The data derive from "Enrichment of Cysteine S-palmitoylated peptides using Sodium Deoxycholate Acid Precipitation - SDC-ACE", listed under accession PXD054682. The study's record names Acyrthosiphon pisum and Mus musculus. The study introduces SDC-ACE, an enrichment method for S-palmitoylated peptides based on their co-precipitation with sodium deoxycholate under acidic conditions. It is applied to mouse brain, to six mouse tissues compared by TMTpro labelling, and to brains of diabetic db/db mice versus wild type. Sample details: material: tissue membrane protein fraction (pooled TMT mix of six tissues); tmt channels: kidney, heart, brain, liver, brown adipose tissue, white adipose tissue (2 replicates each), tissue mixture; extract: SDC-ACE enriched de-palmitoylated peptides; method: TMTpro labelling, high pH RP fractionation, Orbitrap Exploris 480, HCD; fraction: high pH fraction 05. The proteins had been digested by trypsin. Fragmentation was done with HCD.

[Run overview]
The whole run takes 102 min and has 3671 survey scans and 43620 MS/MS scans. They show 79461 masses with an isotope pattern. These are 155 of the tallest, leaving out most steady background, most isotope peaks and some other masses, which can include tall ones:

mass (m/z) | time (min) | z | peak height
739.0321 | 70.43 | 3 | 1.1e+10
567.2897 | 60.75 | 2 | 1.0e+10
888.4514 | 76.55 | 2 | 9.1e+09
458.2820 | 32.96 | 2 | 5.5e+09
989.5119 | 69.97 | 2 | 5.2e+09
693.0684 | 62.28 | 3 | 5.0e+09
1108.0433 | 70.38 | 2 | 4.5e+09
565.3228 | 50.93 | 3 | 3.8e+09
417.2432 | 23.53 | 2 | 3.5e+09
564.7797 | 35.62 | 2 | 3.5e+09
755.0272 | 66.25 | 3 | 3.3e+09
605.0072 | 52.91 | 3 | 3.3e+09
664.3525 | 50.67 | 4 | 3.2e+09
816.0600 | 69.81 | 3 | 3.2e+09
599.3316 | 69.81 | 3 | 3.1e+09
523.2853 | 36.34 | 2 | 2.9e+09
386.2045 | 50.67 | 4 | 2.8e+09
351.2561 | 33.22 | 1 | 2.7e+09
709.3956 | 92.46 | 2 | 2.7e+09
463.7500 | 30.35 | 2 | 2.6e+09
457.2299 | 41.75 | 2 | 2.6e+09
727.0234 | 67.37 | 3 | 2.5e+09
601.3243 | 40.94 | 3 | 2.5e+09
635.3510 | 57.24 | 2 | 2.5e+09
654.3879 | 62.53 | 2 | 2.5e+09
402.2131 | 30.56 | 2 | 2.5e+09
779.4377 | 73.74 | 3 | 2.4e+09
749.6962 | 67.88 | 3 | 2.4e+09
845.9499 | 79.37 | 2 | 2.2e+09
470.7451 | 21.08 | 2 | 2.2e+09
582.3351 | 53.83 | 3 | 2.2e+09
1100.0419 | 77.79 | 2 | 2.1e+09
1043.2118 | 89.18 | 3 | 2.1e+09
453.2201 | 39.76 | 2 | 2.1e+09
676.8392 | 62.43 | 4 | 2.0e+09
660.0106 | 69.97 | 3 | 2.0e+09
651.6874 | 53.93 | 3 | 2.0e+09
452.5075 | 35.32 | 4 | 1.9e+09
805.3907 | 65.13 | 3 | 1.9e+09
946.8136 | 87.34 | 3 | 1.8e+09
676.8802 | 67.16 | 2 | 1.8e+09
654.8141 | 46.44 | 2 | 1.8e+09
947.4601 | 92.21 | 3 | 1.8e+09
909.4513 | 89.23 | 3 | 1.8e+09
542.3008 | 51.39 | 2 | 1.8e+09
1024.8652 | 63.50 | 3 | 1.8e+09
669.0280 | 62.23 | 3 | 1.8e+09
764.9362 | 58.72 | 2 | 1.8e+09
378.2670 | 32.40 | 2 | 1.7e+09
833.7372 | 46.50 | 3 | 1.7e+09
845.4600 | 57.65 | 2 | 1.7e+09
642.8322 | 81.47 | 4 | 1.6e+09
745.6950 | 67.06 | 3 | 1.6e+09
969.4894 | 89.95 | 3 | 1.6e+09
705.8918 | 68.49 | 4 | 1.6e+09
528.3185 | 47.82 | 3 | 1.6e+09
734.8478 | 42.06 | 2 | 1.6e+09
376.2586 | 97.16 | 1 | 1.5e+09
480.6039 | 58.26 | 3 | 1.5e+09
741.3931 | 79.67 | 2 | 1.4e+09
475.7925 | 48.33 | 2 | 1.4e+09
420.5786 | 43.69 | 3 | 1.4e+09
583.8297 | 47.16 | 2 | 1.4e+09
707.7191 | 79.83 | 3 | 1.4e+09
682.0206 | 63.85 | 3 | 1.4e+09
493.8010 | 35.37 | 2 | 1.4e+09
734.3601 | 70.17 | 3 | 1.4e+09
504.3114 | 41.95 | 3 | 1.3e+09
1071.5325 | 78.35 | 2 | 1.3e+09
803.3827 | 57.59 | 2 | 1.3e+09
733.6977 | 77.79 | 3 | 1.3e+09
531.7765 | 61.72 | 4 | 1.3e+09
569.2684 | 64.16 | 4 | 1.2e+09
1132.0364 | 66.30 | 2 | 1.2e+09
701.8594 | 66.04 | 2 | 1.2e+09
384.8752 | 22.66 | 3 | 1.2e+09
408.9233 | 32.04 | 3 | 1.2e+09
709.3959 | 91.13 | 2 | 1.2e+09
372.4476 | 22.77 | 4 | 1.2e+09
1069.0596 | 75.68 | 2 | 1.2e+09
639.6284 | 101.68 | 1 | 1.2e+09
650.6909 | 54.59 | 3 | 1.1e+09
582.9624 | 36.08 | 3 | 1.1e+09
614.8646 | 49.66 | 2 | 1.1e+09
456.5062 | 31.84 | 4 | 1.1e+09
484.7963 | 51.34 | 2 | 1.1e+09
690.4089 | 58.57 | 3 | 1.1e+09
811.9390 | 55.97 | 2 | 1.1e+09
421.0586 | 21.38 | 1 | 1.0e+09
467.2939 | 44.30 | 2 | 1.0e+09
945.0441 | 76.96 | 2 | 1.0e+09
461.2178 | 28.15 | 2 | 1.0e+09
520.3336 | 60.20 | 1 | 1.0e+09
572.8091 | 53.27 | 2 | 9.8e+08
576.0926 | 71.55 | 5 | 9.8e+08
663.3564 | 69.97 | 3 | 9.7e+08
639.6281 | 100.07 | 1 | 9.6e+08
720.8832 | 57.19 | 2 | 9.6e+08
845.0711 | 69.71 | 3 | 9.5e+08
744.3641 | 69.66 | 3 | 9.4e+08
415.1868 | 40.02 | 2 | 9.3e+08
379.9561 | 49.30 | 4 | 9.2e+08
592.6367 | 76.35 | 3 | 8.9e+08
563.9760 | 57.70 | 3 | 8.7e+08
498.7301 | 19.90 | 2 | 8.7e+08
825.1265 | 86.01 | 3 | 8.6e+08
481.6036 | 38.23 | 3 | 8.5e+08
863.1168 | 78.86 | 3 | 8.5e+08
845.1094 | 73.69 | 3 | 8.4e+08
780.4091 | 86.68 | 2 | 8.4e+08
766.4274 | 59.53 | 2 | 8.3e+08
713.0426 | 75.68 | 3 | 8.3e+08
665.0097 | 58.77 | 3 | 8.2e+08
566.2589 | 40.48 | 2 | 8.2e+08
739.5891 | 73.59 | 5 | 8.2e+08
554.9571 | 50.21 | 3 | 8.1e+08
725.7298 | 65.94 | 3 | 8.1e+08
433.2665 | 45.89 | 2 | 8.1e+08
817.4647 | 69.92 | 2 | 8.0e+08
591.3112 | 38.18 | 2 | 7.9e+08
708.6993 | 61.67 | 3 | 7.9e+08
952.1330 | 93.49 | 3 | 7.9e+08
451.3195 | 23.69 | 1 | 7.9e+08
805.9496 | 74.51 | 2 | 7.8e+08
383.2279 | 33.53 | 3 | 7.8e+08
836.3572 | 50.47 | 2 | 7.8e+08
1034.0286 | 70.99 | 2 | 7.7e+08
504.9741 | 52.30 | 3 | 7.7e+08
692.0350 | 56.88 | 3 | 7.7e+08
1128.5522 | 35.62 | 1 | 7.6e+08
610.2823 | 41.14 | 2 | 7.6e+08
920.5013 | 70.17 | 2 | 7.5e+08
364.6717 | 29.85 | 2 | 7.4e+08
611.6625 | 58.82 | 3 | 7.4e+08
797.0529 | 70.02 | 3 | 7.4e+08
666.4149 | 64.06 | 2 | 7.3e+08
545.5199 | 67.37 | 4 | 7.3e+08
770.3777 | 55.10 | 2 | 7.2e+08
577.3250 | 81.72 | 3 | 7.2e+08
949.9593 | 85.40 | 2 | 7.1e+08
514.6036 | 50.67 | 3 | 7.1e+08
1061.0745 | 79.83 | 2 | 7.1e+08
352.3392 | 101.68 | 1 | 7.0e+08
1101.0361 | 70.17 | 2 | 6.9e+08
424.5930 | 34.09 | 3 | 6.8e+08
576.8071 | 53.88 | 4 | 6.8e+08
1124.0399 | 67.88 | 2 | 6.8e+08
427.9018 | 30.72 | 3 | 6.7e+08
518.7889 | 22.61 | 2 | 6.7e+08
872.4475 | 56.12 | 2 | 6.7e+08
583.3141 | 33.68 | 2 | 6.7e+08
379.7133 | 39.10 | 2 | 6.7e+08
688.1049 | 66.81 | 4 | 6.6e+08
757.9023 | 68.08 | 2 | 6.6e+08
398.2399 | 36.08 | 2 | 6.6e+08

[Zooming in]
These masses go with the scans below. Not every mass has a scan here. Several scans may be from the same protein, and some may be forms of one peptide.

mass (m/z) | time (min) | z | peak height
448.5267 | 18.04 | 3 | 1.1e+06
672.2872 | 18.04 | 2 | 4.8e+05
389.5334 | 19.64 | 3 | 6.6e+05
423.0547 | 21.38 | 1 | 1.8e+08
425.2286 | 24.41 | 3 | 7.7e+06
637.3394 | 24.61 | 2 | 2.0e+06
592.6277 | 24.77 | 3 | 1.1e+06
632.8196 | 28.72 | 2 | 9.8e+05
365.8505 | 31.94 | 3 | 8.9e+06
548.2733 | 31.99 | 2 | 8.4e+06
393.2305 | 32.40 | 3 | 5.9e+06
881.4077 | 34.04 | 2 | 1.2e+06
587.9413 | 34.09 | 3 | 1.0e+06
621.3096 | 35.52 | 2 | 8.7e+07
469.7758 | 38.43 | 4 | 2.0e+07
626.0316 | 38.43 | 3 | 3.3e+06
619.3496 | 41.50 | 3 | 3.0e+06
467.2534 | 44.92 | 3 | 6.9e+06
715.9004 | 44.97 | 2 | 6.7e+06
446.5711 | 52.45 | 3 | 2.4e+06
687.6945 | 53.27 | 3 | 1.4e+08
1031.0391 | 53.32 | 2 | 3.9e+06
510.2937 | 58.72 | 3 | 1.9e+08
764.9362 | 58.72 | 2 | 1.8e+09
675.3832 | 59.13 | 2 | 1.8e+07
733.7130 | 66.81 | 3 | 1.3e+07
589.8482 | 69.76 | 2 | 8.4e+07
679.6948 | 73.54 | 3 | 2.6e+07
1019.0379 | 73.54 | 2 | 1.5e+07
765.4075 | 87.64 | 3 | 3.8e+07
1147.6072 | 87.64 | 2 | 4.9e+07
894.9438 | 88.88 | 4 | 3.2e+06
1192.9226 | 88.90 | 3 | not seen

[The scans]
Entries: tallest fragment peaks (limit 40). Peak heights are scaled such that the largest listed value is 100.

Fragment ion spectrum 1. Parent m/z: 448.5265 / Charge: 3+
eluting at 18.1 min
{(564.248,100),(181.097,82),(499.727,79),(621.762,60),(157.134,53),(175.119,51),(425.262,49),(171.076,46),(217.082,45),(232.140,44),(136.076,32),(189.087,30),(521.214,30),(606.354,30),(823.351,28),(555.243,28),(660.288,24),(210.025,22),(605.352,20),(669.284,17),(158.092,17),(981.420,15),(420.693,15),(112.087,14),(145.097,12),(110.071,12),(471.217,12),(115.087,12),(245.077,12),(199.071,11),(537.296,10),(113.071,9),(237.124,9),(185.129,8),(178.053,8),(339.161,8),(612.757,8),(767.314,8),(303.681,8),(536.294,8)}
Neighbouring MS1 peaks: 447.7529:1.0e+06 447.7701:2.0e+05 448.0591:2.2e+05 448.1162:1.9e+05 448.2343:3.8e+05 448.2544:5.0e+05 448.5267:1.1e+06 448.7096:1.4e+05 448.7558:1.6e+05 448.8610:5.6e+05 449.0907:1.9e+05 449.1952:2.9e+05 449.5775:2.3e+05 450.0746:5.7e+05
Sequence: TDEGTYRC(+57.02)EGR - 0.99
Protein: Neural cell adhesion molecule 1 (Ncam1, P13595)
Annotated peaks:
175.119,y1
232.140,y2
181.097,y3++
521.214,y4
339.161,y5++
420.693,y6++
471.217,y7++
499.727,y8++
564.248,y9++
621.762,y10++
217.082,b2
823.351,b7
158.092,y1-NH3
660.288,y5-NH3
981.420,y8-NH3
555.243,y9-H2O++
612.757,y10-H2O++
199.071,b2-H2O
189.087,a2
245.077,internal-DE
112.087,imm R-NH3
136.076,imm Y

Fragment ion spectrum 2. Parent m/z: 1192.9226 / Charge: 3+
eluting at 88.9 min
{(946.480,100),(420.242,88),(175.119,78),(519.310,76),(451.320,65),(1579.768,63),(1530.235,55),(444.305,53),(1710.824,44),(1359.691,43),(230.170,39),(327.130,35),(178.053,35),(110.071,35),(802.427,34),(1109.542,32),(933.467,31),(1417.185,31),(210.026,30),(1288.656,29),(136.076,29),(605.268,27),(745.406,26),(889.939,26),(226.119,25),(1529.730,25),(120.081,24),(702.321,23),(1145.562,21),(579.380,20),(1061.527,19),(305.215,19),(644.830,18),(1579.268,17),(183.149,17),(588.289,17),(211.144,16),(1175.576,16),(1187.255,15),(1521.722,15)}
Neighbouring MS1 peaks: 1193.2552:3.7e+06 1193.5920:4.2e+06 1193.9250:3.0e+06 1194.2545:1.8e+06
Sequence: (+304.21)-DVPEGMQNLAPNDLPLLAMEYC(+57.02)QGGDLRR - 0.90
Protein: Inhibitor of nuclear factor kappa-B kinase subunit beta (Ikbkb, O88351)
Annotated peaks:
175.119,y1
444.305,y3
889.939,y15++
946.480,y16++
1109.542,y19++
1529.730,y27++
1579.268,y28++
420.242,b1
519.310,b2
745.406,b4
802.427,b5
933.467,b6
1061.527,b7
1175.576,b8
1288.656,b9
1359.691,b10
1187.255,prec-NH3+++
183.149,internal-LP-CO
211.144,internal-LP
327.130,internal-PND
136.076,imm Y
305.215,cleaved tag
1530.235,y27++ 13C
1579.768,y28++ 13C

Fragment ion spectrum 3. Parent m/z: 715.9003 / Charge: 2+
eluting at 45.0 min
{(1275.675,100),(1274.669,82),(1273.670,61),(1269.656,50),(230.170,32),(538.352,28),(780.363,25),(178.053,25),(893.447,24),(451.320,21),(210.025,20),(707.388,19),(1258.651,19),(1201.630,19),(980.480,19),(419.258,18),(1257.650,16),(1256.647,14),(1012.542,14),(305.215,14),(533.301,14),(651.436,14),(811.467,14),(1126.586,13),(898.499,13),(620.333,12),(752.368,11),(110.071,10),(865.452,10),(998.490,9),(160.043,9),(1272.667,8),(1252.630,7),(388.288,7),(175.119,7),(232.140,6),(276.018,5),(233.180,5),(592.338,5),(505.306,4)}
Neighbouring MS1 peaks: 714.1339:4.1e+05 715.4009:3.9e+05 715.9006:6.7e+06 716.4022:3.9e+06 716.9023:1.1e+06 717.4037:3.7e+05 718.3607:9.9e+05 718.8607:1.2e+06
Sequence: (+304.21)-NNSC(+57.02)LSK(+304.21) - 0.99
Protein: Inhibitor of nuclear factor kappa-B kinase subunit beta (Ikbkb, O88351)
Annotated peaks:
451.320,y1
538.352,y2
651.436,y3
811.467,y4
898.499,y5
1012.542,y6
419.258,b1
533.301,b2
620.333,b3
780.363,b4
893.447,b5
980.480,b6
505.306,a2
592.338,a3
752.368,a4
865.452,a5
707.388,prec-NH3++
305.215,cleaved tag

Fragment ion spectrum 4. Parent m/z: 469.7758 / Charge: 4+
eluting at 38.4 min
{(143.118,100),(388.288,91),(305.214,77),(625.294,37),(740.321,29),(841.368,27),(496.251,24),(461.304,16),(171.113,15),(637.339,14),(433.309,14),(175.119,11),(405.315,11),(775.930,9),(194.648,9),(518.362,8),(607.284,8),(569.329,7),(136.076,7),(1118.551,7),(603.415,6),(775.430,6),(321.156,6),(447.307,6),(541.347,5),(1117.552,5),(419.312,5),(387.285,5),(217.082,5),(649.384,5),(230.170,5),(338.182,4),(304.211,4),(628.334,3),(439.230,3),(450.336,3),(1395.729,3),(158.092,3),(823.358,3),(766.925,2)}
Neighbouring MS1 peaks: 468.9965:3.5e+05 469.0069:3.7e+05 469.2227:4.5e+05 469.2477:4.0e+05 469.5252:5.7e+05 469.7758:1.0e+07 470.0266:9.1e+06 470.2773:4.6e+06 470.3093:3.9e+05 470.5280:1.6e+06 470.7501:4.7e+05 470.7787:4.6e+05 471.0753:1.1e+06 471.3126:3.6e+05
Sequence: GIK(+304.21)K(+304.21)TDEGTYR - 0.99
Protein: Neural cell adhesion molecule 1 (Ncam1, P13595)
Annotated peaks:
175.119,y1
338.182,y2
439.230,y3
496.251,y4
625.294,y5
740.321,y6
841.368,y7
637.339,y8++
569.329,y9+++
171.113,b2
603.415,b3
518.362,b4++
158.092,y1-NH3
321.156,y2-NH3
607.284,y5-H2O
823.358,y7-H2O
628.334,y8-H2O++
143.118,a2
217.082,internal-TD
649.384,internal-K(+304.21)TD
136.076,imm Y
305.214,cleaved tag

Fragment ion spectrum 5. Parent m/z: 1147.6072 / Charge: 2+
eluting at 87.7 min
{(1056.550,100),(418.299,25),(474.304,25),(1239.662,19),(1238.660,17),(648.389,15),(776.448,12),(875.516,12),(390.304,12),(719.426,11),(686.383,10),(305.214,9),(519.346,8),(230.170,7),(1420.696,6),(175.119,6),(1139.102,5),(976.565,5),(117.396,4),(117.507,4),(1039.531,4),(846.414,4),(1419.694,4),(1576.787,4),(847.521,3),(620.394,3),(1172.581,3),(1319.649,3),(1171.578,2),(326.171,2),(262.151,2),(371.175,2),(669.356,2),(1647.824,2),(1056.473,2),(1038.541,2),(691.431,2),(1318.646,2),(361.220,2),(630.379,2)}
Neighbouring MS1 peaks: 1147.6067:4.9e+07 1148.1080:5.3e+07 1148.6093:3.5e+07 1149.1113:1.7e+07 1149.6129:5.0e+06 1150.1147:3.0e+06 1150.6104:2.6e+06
Sequence: (+304.21)-ITEAGVTFDPLC(+57.02)PDLVSR - 0.99
Protein: Protein-glucosylgalactosylhydroxylysine glucosidase (Pgghg, Q8BP56)
Annotated peaks:
175.119,y1
262.151,y2
361.220,y3
474.304,y4
686.383,y6
846.414,y7
1056.550,y9
1171.578,y10
1318.646,y11
1419.694,y12
418.299,b1
519.346,b2
648.389,b3
719.426,b4
776.448,b5
875.516,b6
976.565,b7
1238.660,b9
669.356,y6-NH3
1038.541,y9-H2O
1039.531,y9-NH3
630.379,b3-H2O
390.304,a1
620.394,a3
691.431,a4
847.521,a6
1139.102,prec-NH3++
326.171,internal-DPL
371.175,internal-PLC(+57.02)
305.214,cleaved tag
1172.581,y10 13C
1239.662,b9 13C
1319.649,y11 13C

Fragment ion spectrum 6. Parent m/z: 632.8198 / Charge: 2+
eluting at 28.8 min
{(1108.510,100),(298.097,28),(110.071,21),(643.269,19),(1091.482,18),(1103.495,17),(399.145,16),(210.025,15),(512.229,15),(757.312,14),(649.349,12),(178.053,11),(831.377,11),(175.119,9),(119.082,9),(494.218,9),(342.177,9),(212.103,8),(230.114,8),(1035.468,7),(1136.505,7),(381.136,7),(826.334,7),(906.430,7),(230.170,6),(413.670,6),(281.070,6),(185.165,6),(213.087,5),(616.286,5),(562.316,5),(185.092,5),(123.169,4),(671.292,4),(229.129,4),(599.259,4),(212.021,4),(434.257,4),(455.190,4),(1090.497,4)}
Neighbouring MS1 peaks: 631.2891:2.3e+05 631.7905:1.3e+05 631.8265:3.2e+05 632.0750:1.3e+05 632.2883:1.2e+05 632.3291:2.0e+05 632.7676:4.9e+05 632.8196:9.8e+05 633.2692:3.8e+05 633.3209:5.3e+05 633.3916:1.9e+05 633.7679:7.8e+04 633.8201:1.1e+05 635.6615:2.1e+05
Sequence: (+304.21)-EQSPC(+57.02)PSR - 0.99
Protein: Acid-sensing ion channel 4 (Asic4, Q7TNS7)
Annotated peaks:
175.119,y1
616.286,y5
831.377,y7
434.257,b1
562.316,b2
649.349,b3
906.430,b5
342.177,y3-NH3
599.259,y5-NH3

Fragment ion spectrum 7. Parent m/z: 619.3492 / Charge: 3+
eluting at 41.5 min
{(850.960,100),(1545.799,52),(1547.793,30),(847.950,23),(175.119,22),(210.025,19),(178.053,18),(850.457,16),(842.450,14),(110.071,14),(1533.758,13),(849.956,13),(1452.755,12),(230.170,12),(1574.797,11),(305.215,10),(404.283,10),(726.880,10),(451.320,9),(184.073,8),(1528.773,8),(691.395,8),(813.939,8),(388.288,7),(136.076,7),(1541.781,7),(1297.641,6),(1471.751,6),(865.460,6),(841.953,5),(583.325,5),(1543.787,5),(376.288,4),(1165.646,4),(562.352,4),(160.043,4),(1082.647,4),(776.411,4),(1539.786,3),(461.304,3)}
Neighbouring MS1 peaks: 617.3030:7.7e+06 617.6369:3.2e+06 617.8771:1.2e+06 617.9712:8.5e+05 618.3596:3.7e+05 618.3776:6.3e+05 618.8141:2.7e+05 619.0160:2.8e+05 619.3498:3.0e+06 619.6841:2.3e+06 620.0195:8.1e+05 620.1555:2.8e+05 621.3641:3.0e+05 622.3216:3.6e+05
Sequence: (+304.21)-VGTEC(+57.02)GNQK(+304.21)VR - 0.99
Protein: Filamin-A (Flna, Q8BTM8)
Annotated peaks:
175.119,y1
1165.646,y7
583.325,y7++
1452.755,y10
726.880,y10++
404.283,b1
461.304,b2
562.352,b3
691.395,b4
376.288,a1
305.215,cleaved tag

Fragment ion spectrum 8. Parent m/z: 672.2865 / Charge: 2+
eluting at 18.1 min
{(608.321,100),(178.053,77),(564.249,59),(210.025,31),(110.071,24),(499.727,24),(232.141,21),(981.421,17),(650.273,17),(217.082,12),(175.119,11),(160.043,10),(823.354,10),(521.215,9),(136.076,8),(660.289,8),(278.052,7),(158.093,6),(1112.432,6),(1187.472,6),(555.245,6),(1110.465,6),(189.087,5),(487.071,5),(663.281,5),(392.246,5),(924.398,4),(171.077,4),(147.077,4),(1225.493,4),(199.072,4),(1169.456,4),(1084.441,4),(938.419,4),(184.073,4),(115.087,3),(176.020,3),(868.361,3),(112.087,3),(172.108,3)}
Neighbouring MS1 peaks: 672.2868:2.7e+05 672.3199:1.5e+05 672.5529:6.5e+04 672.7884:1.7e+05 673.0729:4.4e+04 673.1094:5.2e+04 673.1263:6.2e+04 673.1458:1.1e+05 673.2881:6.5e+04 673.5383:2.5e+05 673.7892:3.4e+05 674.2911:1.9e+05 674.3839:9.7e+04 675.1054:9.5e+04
The same neutral mass as scan 1, in a different charge state and at about the same time. Shared peaks include that scan's b2, b7, y1, y2, y4, y8++ and y9++.
Sequence: TDEGTYRC(+57.02)EGR - 0.99
Protein: Neural cell adhesion molecule 1 (Ncam1, P13595)
Annotated peaks:
175.119,y1
232.141,y2
521.215,y4
499.727,y8++
564.249,y9++
217.082,b2
823.354,b7
1112.432,b9
1169.456,b10
158.093,y1-NH3
660.289,y5-NH3
924.398,y7-NH3
981.421,y8-NH3
1110.465,y9-NH3
555.245,y9-H2O++
1225.493,y10-NH3
199.072,b2-H2O
189.087,a2
1084.441,a9
663.281,prec-H2O++
112.087,imm R-NH3
136.076,imm Y

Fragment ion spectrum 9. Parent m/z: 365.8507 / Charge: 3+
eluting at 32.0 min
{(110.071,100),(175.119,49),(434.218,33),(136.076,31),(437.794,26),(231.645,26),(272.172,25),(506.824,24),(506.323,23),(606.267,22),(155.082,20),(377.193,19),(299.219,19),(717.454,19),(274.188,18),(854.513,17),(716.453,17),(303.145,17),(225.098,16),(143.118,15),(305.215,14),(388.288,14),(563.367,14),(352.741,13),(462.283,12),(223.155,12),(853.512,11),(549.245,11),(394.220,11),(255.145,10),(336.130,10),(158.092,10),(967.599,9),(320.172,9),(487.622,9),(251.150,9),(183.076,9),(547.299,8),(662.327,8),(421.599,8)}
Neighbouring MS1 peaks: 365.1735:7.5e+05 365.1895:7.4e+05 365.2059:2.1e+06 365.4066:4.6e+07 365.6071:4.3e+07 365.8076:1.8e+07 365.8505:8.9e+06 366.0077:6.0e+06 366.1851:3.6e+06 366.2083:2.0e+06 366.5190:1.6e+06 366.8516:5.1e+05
Sequence: YRGIGDC(+57.02)VR - 0.99
Protein: Tricarboxylate transport protein, mitochondrial (Slc25a1, Q8JZU2)
Annotated peaks:
175.119,y1
274.188,y2
434.218,y3
549.245,y4
606.267,y5
320.172,b2
377.193,b3
547.299,b5
662.327,b6
158.092,y1-NH3
303.145,b2-NH3
136.076,imm Y

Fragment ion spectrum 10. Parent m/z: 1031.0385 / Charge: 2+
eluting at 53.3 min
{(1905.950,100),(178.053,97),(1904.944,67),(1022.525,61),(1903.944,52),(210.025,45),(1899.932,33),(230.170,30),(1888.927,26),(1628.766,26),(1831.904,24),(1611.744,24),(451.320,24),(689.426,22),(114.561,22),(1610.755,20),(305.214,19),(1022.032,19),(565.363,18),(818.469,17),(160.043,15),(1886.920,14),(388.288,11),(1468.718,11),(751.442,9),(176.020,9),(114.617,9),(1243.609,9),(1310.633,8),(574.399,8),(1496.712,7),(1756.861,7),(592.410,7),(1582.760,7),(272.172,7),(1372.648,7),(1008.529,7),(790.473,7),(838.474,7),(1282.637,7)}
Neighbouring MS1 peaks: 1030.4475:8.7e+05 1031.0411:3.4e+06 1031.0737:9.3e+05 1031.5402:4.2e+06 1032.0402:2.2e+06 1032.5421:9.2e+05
Sequence: (+304.21)-IRDESASC(+57.02)SWNK(+304.21) - 0.99
Protein: Xylulose kinase (Xylb, Q3TNA1)
Annotated peaks:
451.320,y1
565.363,y2
751.442,y3
838.474,y4
1243.609,y8
1372.648,y9
574.399,b2
689.426,b3
818.469,b4
1310.633,b9
1496.712,b10
1610.755,b11
790.473,a4
1282.637,a9
1468.718,a10
1582.760,a11
1022.032,prec-H2O++
1022.525,prec-NH3++
305.214,cleaved tag

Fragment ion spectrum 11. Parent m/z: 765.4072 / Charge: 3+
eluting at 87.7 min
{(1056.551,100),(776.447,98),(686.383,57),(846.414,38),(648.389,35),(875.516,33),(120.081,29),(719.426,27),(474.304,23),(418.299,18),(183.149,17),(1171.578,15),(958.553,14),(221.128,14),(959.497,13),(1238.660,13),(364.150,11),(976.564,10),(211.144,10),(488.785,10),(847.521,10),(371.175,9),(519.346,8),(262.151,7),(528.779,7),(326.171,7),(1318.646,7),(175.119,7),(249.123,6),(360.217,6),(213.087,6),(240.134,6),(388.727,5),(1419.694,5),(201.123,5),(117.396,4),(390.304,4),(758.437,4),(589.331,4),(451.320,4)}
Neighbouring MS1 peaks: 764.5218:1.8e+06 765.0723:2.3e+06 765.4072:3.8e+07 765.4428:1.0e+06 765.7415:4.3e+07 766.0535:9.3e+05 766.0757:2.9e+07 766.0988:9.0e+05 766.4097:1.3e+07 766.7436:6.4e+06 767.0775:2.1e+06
Same neutral mass as scan 5, in a different charge state and at about the same time. Shared peaks include scan 5's y2, y4, y6, y7, y9, y10, y11 and y12.
Sequence: (+304.21)-ITEAGVTFDPLC(+57.02)PDLVSR - 0.99
Protein: Protein-glucosylgalactosylhydroxylysine glucosidase (Pgghg, Q8BP56)
Annotated peaks:
175.119,y1
262.151,y2
474.304,y4
589.331,y5
686.383,y6
846.414,y7
959.497,y8
1056.551,y9
528.779,y9++
1171.578,y10
1318.646,y11
1419.694,y12
418.299,b1
519.346,b2
648.389,b3
719.426,b4
776.447,b5
875.516,b6
976.564,b7
1238.660,b9
758.437,b5-H2O
958.553,b7-H2O
390.304,a1
847.521,a6
183.149,internal-PL-CO
201.123,internal-VT
211.144,internal-PL
213.087,internal-DP
221.128,internal-TF-CO
249.123,internal-TF
326.171,internal-DPL
364.150,internal-TFD
371.175,internal-PLC(+57.02)
120.081,imm F

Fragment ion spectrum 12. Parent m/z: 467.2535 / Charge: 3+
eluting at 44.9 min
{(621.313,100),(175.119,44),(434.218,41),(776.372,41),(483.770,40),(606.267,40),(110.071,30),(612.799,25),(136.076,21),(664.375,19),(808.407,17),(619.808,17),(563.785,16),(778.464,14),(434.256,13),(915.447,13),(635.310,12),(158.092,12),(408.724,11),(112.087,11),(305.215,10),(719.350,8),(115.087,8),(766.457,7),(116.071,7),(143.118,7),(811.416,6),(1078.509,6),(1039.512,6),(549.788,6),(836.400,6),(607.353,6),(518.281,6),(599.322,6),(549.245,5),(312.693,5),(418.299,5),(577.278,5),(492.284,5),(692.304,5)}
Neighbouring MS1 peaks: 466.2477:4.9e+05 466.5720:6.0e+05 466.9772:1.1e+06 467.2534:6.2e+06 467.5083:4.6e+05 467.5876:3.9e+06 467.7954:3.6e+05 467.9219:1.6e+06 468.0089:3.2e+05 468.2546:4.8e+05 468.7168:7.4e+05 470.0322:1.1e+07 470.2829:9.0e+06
Relative to scan 9, the neutral mass is about 304.21 Da heavier. Shared peaks include scan 9's y1, y3, y4 and y5.
Sequence: (+304.21)-YRGIGDC(+57.02)VR - 0.99
Protein: Tricarboxylate transport protein, mitochondrial (Slc25a1, Q8JZU2)
Annotated peaks:
175.119,y1
434.218,y3
549.245,y4
606.267,y5
719.350,y6
776.372,y7
312.693,b2++
483.770,b6++
563.785,b7++
158.092,y1-NH3
915.447,y8-NH3
607.353,b2-NH3
664.375,b3-NH3
112.087,imm R-NH3
136.076,imm Y
305.215,cleaved tag

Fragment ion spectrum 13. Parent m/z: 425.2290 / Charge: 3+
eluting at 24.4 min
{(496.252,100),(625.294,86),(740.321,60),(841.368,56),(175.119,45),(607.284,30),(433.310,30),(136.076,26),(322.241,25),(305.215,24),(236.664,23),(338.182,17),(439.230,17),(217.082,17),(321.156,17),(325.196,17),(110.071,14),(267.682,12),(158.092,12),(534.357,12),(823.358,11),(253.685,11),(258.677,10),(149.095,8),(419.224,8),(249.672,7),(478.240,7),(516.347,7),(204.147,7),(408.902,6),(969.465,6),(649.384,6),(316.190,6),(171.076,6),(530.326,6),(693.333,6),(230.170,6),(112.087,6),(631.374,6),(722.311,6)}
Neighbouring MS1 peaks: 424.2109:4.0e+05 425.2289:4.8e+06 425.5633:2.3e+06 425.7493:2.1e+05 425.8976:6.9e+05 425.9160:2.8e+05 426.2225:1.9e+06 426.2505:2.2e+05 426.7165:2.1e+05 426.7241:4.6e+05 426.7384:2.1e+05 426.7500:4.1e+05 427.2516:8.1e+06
Against scan 4, the neutral mass is about 602.41 Da lighter. Recurring here: scan 4's y1, y2, y3, y4, y5, y6 and y7.
Sequence: (+304.21)-KTDEGTYR - 0.98
Protein: Neural cell adhesion molecule 1 (Ncam1, P13595)
Annotated peaks:
175.119,y1
338.182,y2
439.230,y3
496.252,y4
625.294,y5
740.321,y6
841.368,y7
433.310,b1
534.357,b2
267.682,b2++
649.384,b3
325.196,b3++
158.092,y1-NH3
321.156,y2-NH3
478.240,y4-H2O
607.284,y5-H2O
722.311,y6-H2O
823.358,y7-H2O
516.347,b2-H2O
258.677,b2-H2O++
631.374,b3-H2O
316.190,b3-H2O++
419.224,prec-H2O+++
217.082,internal-TD
112.087,imm R-NH3
136.076,imm Y
305.215,cleaved tag

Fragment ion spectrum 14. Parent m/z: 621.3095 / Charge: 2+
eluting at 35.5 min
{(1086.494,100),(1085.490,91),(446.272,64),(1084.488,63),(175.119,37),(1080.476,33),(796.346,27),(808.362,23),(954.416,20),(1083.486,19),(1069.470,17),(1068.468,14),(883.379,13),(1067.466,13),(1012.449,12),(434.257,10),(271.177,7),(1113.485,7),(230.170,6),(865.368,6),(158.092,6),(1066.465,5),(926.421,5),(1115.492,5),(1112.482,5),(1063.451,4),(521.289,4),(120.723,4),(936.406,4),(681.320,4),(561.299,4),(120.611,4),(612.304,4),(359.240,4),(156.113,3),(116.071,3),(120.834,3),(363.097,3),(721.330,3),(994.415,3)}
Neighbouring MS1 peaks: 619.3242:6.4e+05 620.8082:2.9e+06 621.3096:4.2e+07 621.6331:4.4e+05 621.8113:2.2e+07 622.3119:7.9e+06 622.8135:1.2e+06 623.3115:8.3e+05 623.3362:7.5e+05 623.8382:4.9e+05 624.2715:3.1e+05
Sequence: (+304.21)-ESC(+57.02)DSALR - 0.99
Protein: F-actin-capping protein subunit alpha-1 (Capza1, P47753)
Annotated peaks:
175.119,y1
359.240,y3
446.272,y4
561.299,y5
721.330,y6
808.362,y7
434.257,b1
521.289,b2
681.320,b3
796.346,b4
883.379,b5
954.416,b6
158.092,y1-NH3
271.177,y2-NH3
865.368,b5-H2O
936.406,b6-H2O
926.421,a6
612.304,prec-H2O++
363.097,internal-SC(+57.02)D

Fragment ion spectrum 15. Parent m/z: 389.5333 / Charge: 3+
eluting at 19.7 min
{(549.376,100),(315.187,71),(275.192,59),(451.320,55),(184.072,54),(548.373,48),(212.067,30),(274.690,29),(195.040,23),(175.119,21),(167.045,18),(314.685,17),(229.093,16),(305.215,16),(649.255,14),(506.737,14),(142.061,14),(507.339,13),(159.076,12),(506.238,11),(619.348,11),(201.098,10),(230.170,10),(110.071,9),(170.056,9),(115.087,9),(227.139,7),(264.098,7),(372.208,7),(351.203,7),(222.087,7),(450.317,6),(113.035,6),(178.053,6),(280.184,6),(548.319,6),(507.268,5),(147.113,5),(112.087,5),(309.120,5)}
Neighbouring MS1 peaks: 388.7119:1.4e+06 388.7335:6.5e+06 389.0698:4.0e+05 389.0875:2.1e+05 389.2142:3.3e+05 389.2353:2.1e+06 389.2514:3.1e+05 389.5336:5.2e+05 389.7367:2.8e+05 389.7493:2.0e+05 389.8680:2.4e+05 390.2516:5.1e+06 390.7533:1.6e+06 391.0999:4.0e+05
Sequence: (+304.21)-GRPGC(+57.02)C(+57.02)R - 0.90
Protein: Basal cell adhesion molecule (Bcam, Q9R069)
Annotated peaks:
175.119,y1
649.255,y5
112.087,imm R-NH3
305.215,cleaved tag

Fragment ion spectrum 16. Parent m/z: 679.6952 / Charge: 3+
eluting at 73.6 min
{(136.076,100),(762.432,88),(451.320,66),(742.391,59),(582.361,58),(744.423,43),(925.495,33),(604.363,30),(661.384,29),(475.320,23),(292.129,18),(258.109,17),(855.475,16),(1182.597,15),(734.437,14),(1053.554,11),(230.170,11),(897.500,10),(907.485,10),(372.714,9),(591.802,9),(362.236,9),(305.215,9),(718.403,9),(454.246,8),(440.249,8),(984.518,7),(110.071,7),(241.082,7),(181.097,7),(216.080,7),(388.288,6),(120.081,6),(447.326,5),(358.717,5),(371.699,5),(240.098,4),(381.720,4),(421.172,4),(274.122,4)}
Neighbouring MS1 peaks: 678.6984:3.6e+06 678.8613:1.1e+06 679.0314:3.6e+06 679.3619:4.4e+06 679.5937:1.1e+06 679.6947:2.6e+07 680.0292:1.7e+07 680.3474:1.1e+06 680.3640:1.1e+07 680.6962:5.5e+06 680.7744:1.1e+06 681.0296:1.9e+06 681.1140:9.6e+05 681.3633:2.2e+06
Sequence: (+304.21)-GIEGTYQELC(+57.02)MK(+304.21) - 0.99
Protein: Long-chain-fatty-acid--CoA ligase 6 (Acsl6, Q91WC3)
Annotated peaks:
451.320,y1
582.361,y2
742.391,y3
371.699,y3++
855.475,y4
984.518,y5
362.236,b1
475.320,b2
604.363,b3
661.384,b4
762.432,b5
925.495,b6
1053.554,b7
1182.597,b8
744.423,b5-H2O
907.485,b6-H2O
447.326,a2
734.437,a5
897.500,a6
240.098,internal-QE-H2O
258.109,internal-QE
274.122,internal-LC(+57.02)
292.129,internal-YQ
421.172,internal-YQE
136.076,imm Y
305.215,cleaved tag

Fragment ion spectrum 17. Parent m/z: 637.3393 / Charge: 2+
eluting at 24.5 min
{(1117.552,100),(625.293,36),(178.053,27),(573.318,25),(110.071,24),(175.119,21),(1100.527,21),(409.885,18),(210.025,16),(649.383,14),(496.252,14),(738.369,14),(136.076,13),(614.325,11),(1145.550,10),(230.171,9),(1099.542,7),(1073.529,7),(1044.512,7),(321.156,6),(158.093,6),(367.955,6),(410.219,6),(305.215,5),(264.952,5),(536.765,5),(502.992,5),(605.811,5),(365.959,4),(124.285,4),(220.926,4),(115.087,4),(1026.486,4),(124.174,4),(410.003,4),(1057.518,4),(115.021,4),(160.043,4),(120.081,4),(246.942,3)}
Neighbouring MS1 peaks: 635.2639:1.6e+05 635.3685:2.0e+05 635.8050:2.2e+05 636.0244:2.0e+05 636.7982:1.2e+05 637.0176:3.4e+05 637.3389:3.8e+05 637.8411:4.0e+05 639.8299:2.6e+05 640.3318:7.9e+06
Sequence: (+304.21)-KTDEGTYR - 0.40 / K(+304.21)TDEGTYR - 0.15
Positional isomers that this scan does not fully resolve.
Protein: Neural cell adhesion molecule 1 (Ncam1, P13595), if the peptide is right
Annotated peaks (top candidate):
175.119,y1
496.252,y4
625.293,y5
649.383,b3
158.093,y1-NH3
321.156,y2-NH3
136.076,imm Y
305.215,cleaved tag

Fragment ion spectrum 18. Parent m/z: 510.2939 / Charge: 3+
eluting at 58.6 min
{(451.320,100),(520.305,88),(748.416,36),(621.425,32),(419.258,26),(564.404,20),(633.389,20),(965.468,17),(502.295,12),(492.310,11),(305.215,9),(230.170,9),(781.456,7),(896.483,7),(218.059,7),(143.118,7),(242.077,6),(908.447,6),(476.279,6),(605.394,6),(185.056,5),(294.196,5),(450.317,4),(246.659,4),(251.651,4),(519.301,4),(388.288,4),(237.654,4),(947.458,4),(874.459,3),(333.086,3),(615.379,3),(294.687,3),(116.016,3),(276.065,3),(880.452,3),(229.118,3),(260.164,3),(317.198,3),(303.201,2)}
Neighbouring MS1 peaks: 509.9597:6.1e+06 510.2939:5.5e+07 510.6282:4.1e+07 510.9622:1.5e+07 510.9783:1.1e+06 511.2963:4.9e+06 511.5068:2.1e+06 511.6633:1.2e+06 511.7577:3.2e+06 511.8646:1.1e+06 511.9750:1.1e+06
Sequence: (+304.21)-NTLDC(+57.02)GLK(+304.21) - 0.99
Protein: Tricarboxylate transport protein, mitochondrial (Slc25a1, Q8JZU2)
Annotated peaks:
451.320,y1
564.404,y2
621.425,y3
781.456,y4
896.483,y5
419.258,b1
520.305,b2
633.389,b3
748.416,b4
908.447,b5
965.468,b6
502.295,b2-H2O
615.379,b3-H2O
947.458,b6-H2O
492.310,a2
605.394,a3
880.452,a5
218.059,internal-C(+57.02)G
229.118,internal-LD
276.065,internal-DC(+57.02)
333.086,internal-DC(+57.02)G
305.215,cleaved tag

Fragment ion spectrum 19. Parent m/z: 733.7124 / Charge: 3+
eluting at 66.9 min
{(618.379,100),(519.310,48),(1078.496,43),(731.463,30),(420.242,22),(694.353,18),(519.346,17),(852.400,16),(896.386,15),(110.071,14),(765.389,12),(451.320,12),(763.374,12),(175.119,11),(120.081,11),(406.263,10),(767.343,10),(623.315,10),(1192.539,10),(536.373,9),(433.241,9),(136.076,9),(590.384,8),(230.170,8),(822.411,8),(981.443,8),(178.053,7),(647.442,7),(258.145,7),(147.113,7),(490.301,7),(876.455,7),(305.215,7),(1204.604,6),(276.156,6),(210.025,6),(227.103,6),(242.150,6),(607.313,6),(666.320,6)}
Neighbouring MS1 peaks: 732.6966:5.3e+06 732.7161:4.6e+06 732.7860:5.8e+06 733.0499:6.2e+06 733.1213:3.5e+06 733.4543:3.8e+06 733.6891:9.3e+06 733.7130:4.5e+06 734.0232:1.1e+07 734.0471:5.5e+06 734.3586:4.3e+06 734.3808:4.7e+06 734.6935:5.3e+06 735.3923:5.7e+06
Sequence: TIK(+304.21)C(+57.02)SLNPEWNETFR - 0.99
Protein: Protein kinase C beta type (Prkcb, P68404)
Annotated peaks:
175.119,y1
666.320,y5
852.400,y6
981.443,y7
1078.496,y8
1192.539,y9
647.442,b3
120.081,imm F
305.215,cleaved tag

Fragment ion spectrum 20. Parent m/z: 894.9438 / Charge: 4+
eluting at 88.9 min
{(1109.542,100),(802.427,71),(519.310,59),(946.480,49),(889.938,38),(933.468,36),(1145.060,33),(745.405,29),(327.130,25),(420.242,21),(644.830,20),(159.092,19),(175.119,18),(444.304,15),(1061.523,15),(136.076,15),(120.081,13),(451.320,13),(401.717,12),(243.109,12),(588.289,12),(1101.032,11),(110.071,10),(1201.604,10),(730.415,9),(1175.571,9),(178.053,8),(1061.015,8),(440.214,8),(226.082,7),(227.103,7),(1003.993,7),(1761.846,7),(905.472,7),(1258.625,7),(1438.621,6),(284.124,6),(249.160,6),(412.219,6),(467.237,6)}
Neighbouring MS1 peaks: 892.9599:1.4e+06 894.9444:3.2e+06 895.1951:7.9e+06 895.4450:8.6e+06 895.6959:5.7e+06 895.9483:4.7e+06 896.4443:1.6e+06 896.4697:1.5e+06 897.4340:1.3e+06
Same neutral mass as scan 2, in a different charge state and at about the same time. The peaks in common include that scan's b6, b7, b8, y1, y3, y15++, y16++ and y19++.
Sequence: (+304.21)-DVPEGMQNLAPNDLPLLAMEYC(+57.02)QGGDLRR - 0.99
Protein: Inhibitor of nuclear factor kappa-B kinase subunit beta (Ikbkb, O88351)
Annotated peaks:
175.119,y1
444.304,y3
889.938,y15++
946.480,y16++
1003.993,y17++
1061.015,y18++
1109.542,y19++
1145.060,y20++
1201.604,y21++
1258.625,y22++
420.242,b1
519.310,b2
745.405,b4
802.427,b5
933.468,b6
1061.523,b7
1175.571,b8
1438.621,y12-NH3
1761.846,y15-NH3
1101.032,y19-NH3++
905.472,a6
227.103,internal-PE
243.109,internal-QN
284.124,internal-PEG
327.130,internal-PND
440.214,internal-PNDL
136.076,imm Y

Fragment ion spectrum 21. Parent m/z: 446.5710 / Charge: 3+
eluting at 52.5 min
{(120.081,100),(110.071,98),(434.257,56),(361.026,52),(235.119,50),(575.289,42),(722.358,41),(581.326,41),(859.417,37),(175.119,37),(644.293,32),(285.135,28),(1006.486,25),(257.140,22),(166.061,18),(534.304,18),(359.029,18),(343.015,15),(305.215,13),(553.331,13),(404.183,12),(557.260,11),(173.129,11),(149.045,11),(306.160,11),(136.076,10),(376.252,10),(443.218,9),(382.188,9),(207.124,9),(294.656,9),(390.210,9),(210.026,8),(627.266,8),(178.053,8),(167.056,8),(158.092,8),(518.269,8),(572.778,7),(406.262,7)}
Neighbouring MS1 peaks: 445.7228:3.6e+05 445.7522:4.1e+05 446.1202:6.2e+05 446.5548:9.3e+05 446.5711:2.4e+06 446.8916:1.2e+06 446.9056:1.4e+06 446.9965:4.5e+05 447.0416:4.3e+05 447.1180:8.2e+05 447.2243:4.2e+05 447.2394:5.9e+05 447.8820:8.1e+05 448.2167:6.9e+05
Sequence: (+304.21)-EFLSNHMR - 0.99
Protein: Tricarboxylate transport protein, mitochondrial (Slc25a1, Q8JZU2)
Annotated peaks:
175.119,y1
306.160,y2
443.218,y3
557.260,y4
644.293,y5
434.257,b1
581.326,b2
158.092,y1-NH3
627.266,y5-NH3
406.262,a1
553.331,a2
110.071,imm H
120.081,imm F
305.215,cleaved tag

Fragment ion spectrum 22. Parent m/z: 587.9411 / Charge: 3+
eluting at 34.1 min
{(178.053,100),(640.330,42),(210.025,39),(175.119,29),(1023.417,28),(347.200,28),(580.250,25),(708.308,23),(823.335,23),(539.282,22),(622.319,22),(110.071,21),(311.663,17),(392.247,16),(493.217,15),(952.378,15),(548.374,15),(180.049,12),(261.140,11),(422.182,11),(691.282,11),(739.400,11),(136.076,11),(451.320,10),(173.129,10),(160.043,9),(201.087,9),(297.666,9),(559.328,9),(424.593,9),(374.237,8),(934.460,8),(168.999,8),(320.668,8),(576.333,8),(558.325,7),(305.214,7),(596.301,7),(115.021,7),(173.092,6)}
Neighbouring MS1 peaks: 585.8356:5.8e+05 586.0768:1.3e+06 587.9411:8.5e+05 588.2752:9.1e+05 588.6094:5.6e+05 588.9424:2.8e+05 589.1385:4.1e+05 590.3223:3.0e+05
Sequence: (+304.21)-SM(+15.99)TVAEDQSASC(+57.02)R - 0.99
Protein: Isoform 4 of Microtubule-associated protein 4 (Map4, P27546-4) (or a close relative)
Annotated peaks:
175.119,y1
422.182,y3
493.217,y4
580.250,y5
708.308,y6
823.335,y7
952.378,y8
1023.417,y9
392.247,b1
539.282,b2
640.330,b3
739.400,b4
691.282,y6-NH3
576.333,b3-CH4SO
622.319,b3-H2O
173.092,internal-AE-CO
201.087,internal-AE
305.214,cleaved tag

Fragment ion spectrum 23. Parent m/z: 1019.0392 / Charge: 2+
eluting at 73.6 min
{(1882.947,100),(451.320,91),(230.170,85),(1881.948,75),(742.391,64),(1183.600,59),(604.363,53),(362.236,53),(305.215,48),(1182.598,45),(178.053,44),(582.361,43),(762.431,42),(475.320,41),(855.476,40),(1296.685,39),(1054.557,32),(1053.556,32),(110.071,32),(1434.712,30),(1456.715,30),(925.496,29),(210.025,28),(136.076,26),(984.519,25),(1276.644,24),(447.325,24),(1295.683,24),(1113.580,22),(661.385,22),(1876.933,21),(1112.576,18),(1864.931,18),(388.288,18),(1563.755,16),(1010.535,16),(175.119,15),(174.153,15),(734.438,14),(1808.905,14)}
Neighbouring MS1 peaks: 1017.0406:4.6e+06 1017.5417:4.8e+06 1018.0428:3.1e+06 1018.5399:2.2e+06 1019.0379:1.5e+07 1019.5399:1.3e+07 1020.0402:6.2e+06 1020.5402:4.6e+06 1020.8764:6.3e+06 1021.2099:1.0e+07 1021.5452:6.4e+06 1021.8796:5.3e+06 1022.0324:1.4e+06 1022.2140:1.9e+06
Same neutral mass as scan 16, in a different charge state and at about the same time. Shared peaks include scan 16's b6, b7, b8, y1, y2, y3, y4 and y5.
Sequence: (+304.21)-GIEGTYQELC(+57.02)MK(+304.21) - 0.99
Protein: Long-chain-fatty-acid--CoA ligase 6 (Acsl6, Q91WC3)
Annotated peaks:
451.320,y1
582.361,y2
742.391,y3
855.476,y4
984.519,y5
1112.576,y6
362.236,b1
475.320,b2
604.363,b3
661.385,b4
762.431,b5
925.496,b6
1053.556,b7
1182.598,b8
1295.683,b9
447.325,a2
734.438,a5
136.076,imm Y
305.215,cleaved tag
1054.557,b7 13C
1113.580,y6 13C
1183.600,b8 13C

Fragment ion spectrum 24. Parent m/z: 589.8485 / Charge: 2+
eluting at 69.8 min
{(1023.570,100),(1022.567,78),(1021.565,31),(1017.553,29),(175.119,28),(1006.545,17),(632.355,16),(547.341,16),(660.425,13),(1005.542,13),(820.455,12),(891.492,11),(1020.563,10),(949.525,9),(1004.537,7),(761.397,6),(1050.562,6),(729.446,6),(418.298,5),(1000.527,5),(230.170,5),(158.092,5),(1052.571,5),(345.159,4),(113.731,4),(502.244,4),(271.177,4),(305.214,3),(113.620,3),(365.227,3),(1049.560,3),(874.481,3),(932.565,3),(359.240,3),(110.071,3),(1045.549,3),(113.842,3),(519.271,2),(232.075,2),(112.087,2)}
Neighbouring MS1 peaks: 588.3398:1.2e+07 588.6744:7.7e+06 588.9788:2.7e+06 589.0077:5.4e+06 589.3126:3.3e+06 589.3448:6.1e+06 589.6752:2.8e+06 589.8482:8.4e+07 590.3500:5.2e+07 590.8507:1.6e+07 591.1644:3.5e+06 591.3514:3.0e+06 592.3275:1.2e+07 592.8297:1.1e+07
Sequence: (+304.21)-LEIC(+57.02)ALR - 0.50 / (+304.21)-LELC(+57.02)ALR - 0.50
These differ only by I and L, which have the same mass.
Protein: Exocyst complex component 2 (Exoc2, Q9D4H1) (or a close relative)
Annotated peaks (top candidate):
175.119,y1
359.240,y3
519.271,y4
632.355,y5
761.397,y6
418.298,b1
547.341,b2
660.425,b3
820.455,b4
891.492,b5
158.092,y1-NH3
271.177,y2-NH3
502.244,y4-NH3
345.159,internal-IC(+57.02)A
112.087,imm R-NH3
305.214,cleaved tag

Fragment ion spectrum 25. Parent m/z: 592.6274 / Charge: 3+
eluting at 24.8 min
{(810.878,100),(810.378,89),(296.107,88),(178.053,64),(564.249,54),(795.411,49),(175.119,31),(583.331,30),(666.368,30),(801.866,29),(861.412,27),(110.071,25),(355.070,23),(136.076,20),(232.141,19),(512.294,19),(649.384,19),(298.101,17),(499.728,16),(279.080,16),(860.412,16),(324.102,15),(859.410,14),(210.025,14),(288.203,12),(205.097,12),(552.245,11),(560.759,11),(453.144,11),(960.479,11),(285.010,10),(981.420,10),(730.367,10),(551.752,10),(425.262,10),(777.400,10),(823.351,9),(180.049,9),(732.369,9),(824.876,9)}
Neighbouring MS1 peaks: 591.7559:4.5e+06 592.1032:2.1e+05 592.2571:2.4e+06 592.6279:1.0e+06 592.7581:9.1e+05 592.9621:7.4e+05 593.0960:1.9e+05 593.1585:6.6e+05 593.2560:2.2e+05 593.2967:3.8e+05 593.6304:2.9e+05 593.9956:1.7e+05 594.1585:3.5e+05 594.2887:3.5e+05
Against scan 8, the neutral mass is about 432.30 Da heavier. Shared peaks include that scan's y1, y2, y8++ and y9++. Moved by the same mass: that scan's b2 to 649.384 (b3 here).
Sequence: K(+304.21)TDEGTYRC(+57.02)EGR - 0.70 / (+304.21)-KTDEGTYRC(+57.02)EGR - 0.10
Positional isomers that this scan does not fully resolve.
Protein: Neural cell adhesion molecule 1 (Ncam1, P13595), if the peptide is right
Annotated peaks (top candidate):
175.119,y1
232.141,y2
499.728,y8++
564.249,y9++
649.384,b3
823.351,y6-NH3
981.420,y8-NH3
136.076,imm Y

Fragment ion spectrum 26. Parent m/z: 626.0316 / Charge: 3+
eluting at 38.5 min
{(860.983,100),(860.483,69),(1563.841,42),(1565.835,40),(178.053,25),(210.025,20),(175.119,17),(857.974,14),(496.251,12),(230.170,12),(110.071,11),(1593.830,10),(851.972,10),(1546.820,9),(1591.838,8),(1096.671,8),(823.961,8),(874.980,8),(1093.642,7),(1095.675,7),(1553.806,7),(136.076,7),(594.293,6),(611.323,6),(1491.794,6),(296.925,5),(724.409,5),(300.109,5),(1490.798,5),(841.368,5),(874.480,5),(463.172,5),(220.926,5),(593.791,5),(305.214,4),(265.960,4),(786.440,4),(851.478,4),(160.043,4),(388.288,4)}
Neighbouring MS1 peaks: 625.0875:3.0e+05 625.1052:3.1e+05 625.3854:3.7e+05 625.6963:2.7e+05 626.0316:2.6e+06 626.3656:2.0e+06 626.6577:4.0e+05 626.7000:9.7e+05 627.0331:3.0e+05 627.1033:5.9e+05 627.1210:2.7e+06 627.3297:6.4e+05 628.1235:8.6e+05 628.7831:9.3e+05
The same neutral mass as scan 4, at another charge and at about the same time. The peaks in common include scan 4's y1, y4 and y7.
Sequence: GIK(+304.21)K(+304.21)TDEGTYR - 0.65
Protein: Neural cell adhesion molecule 1 (Ncam1, P13595), if the peptide is right
Annotated peaks:
175.119,y1
496.251,y4
841.368,y7
851.478,b10++
136.076,imm Y
305.214,cleaved tag

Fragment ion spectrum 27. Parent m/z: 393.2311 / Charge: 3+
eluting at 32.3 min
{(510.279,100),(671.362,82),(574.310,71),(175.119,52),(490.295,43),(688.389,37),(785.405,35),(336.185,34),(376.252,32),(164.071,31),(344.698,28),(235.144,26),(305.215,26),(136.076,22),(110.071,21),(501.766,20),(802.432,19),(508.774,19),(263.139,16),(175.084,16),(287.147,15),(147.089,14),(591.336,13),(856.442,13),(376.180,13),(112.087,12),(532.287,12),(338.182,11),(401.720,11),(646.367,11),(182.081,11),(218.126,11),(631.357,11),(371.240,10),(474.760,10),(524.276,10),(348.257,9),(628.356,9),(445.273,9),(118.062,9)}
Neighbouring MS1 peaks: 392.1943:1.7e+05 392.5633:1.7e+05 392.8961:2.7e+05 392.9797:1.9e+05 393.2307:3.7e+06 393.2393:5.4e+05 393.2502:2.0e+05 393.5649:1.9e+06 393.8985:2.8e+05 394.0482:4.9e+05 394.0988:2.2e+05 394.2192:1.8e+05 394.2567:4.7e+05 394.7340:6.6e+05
Sequence: (+304.21)-ANPPRYR - 0.99
Protein: Tricarboxylate transport protein, mitochondrial (Slc25a1, Q8JZU2)
Annotated peaks:
175.119,y1
338.182,y2
591.336,y4
688.389,y5
344.698,y5++
802.432,y6
401.720,y6++
376.252,b1
490.295,b2
574.310,y4-NH3
671.362,y5-NH3
336.185,y5-NH3++
785.405,y6-NH3
348.257,a1
112.087,imm R-NH3
136.076,imm Y
305.215,cleaved tag

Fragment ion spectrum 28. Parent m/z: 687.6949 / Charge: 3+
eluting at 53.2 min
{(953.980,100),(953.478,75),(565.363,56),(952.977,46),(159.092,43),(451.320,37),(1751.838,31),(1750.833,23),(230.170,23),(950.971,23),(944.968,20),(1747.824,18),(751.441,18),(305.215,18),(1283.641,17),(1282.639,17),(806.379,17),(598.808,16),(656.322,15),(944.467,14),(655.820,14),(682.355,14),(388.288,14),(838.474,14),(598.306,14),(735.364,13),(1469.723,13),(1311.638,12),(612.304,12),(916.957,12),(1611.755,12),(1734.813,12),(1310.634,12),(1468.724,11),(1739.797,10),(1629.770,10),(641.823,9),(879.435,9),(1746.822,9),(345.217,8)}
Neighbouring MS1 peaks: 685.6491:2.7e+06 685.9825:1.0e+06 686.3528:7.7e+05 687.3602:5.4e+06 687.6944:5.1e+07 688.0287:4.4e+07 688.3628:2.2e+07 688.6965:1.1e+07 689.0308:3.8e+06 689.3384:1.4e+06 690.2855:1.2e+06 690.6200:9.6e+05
Same neutral mass as scan 10, at another charge and at about the same time. The peaks in common include that scan's b9, y1, y2, y3 and y4.
Sequence: (+304.21)-IRDESASC(+57.02)SWNK(+304.21) - 0.90
Protein: Xylulose kinase (Xylb, Q3TNA1)
Annotated peaks:
451.320,y1
565.363,y2
751.441,y3
838.474,y4
345.217,b3++
612.304,b8++
1310.634,b9
655.820,b9++
1282.639,a9
159.092,imm W
305.215,cleaved tag
656.322,b9++ 13C
1283.641,a9 13C
1311.638,b9 13C

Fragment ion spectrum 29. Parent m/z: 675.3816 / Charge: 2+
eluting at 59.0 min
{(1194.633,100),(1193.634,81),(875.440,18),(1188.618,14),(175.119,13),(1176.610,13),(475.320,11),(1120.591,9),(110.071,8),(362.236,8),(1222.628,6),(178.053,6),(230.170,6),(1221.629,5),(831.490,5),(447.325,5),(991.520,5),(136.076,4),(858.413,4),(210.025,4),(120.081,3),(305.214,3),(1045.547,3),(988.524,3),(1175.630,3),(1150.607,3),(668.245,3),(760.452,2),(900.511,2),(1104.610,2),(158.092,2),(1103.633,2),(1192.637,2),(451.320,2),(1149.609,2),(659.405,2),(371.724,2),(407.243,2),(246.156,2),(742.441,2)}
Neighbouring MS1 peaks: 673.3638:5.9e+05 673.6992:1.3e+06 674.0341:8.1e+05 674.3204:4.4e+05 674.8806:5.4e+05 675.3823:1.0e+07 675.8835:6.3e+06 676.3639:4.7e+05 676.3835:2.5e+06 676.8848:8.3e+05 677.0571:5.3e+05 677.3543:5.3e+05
Sequence: (+304.21)-GLPSTAC(+57.02)LAR - 0.99
Protein: Cationic amino acid transporter 4 (Slc7a4, Q8BLQ7)
Annotated peaks:
175.119,y1
246.156,y2
875.440,y8
988.524,y9
362.236,b1
475.320,b2
659.405,b4
760.452,b5
831.490,b6
991.520,b7
1104.610,b8
158.092,y1-NH3
858.413,y8-NH3
742.441,b5-H2O
447.325,a2
305.214,cleaved tag

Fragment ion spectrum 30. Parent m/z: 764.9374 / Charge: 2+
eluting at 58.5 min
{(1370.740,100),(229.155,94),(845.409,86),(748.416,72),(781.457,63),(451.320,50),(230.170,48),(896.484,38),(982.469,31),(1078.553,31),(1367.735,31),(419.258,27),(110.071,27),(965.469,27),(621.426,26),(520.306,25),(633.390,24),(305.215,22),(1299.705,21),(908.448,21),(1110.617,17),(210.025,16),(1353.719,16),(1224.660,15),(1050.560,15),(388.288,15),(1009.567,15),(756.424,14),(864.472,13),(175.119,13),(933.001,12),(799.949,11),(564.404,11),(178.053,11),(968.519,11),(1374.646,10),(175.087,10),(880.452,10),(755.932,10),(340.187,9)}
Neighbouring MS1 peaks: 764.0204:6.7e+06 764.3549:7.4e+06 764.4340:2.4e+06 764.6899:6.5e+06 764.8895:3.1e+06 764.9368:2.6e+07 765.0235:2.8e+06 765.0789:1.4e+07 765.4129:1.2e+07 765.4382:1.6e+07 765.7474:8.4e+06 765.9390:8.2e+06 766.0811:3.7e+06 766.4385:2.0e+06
The same neutral mass as scan 18, in a different charge state and at about the same time. Shared peaks include scan 18's b4, b5, b6, y1, y2, y3, y4 and y5.
Sequence: (+304.21)-NTLDC(+57.02)GLK(+304.21) - 0.99
Protein: Tricarboxylate transport protein, mitochondrial (Slc25a1, Q8JZU2)
Annotated peaks:
451.320,y1
564.404,y2
621.426,y3
781.457,y4
896.484,y5
1009.567,y6
1110.617,y7
419.258,b1
520.306,b2
633.390,b3
748.416,b4
908.448,b5
965.469,b6
1078.553,b7
880.452,a5
1050.560,a7
755.932,prec-H2O++
756.424,prec-NH3++
305.215,cleaved tag

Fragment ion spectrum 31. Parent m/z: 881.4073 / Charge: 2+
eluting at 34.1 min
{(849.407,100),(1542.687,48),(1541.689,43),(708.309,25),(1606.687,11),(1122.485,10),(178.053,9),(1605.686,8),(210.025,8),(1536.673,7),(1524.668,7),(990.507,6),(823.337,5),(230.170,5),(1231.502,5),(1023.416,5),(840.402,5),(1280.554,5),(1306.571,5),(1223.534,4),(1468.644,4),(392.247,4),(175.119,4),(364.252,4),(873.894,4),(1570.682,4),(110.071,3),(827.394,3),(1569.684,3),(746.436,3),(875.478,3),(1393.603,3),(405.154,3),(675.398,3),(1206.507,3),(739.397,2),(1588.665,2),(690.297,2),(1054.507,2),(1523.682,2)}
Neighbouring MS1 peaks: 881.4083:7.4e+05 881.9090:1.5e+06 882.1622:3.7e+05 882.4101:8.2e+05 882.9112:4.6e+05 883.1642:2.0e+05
The same neutral mass as scan 22, at another charge and at about the same time. The peaks in common include that scan's b1, b4, y1, y6, y7 and y9.
Sequence: (+304.21)-SM(+15.99)TVAEDQSASC(+57.02)R - 0.99
Protein: Isoform 4 of Microtubule-associated protein 4 (Map4, P27546-4) (or a close relative)
Annotated peaks:
175.119,y1
708.309,y6
823.337,y7
1023.416,y9
1122.485,y10
1223.534,y11
392.247,b1
739.397,b4
1054.507,b7
405.154,y3-NH3
690.297,y6-H2O
1206.507,y11-NH3
1306.571,y12-CH4SO
675.398,b4-CH4SO
746.436,b5-CH4SO
875.478,b6-CH4SO
990.507,b7-CH4SO
1569.684,b12-H2O
1570.682,b12-NH3
364.252,a1
849.407,prec-CH4SO++

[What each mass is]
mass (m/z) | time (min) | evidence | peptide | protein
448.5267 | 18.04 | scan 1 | TDEGTYRC(+57.02)EGR | Ncam1
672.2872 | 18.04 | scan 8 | TDEGTYRC(+57.02)EGR | Ncam1
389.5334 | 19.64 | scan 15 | (+304.21)-GRPGC(+57.02)C(+57.02)R | Bcam
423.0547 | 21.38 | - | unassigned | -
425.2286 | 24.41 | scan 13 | (+304.21)-KTDEGTYR | Ncam1
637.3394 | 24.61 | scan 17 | (+304.21)-KTDEGTYR (only a guess) | Ncam1, if the peptide is right
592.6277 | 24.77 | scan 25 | K(+304.21)TDEGTYRC(+57.02)EGR (uncertain) | Ncam1, if the peptide is right
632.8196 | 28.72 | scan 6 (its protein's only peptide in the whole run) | (+304.21)-EQSPC(+57.02)PSR | Asic4 (rests on one peptide)
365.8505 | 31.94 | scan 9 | YRGIGDC(+57.02)VR | Slc25a1
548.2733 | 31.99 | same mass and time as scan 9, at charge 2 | YRGIGDC(+57.02)VR | Slc25a1
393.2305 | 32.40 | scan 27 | (+304.21)-ANPPRYR | Slc25a1
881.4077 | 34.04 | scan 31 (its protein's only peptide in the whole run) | (+304.21)-SM(+15.99)TVAEDQSASC(+57.02)R | Map4 (or a close relative) (rests on one peptide)
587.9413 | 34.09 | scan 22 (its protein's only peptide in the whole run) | (+304.21)-SM(+15.99)TVAEDQSASC(+57.02)R | Map4 (or a close relative) (rests on one peptide)
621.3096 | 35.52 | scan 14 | (+304.21)-ESC(+57.02)DSALR | Capza1
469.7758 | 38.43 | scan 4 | GIK(+304.21)K(+304.21)TDEGTYR | Ncam1
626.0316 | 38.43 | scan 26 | GIK(+304.21)K(+304.21)TDEGTYR (uncertain) | Ncam1, if the peptide is right
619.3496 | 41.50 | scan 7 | (+304.21)-VGTEC(+57.02)GNQK(+304.21)VR | Flna
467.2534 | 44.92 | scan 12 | (+304.21)-YRGIGDC(+57.02)VR | Slc25a1
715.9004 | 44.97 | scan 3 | (+304.21)-NNSC(+57.02)LSK(+304.21) | Ikbkb
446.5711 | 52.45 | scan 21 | (+304.21)-EFLSNHMR | Slc25a1
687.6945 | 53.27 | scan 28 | (+304.21)-IRDESASC(+57.02)SWNK(+304.21) | Xylb
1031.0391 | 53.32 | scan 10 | (+304.21)-IRDESASC(+57.02)SWNK(+304.21) | Xylb
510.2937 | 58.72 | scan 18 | (+304.21)-NTLDC(+57.02)GLK(+304.21) | Slc25a1
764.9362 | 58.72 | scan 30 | (+304.21)-NTLDC(+57.02)GLK(+304.21) | Slc25a1
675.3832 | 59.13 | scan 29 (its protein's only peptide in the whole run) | (+304.21)-GLPSTAC(+57.02)LAR | Slc7a4 (rests on one peptide)
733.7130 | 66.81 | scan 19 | TIK(+304.21)C(+57.02)SLNPEWNETFR | Prkcb
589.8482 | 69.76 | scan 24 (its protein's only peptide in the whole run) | (+304.21)-LEIC(+57.02)ALR (I or L uncertain) | Exoc2 (or a close relative) (rests on one peptide)
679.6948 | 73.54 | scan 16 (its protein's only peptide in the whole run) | (+304.21)-GIEGTYQELC(+57.02)MK(+304.21) | Acsl6 (rests on one peptide)
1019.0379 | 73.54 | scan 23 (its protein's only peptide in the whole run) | (+304.21)-GIEGTYQELC(+57.02)MK(+304.21) | Acsl6 (rests on one peptide)
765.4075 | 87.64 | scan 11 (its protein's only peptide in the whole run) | (+304.21)-ITEAGVTFDPLC(+57.02)PDLVSR | Pgghg (rests on one peptide)
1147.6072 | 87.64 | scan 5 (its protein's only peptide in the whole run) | (+304.21)-ITEAGVTFDPLC(+57.02)PDLVSR | Pgghg (rests on one peptide)
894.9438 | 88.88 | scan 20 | (+304.21)-DVPEGMQNLAPNDLPLLAMEYC(+57.02)QGGDLRR | Ikbkb
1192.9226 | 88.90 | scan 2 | (+304.21)-DVPEGMQNLAPNDLPLLAMEYC(+57.02)QGGDLRR | Ikbkb

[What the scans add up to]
- Scans 1, 4, 8 and 13: 3 peptides of Neural cell adhesion molecule 1 (Ncam1, P13595). These scans cover residues 178-192 of its 1115 residues. Scans 17, 25 and 26 may belong here too.
- Scans 2, 3 and 20: 2 peptides of Inhibitor of nuclear factor kappa-B kinase subunit beta (Ikbkb, O88351). These scans cover residues 78-106 and 461-467 of its 757 residues.
- Scans 9, 12, 18, 21, 27 and 30: 4 peptides of Tricarboxylate transport protein, mitochondrial (Slc25a1, Q8JZU2). These scans cover residues 59-72, 106-113 and 258-265 of its 311 residues.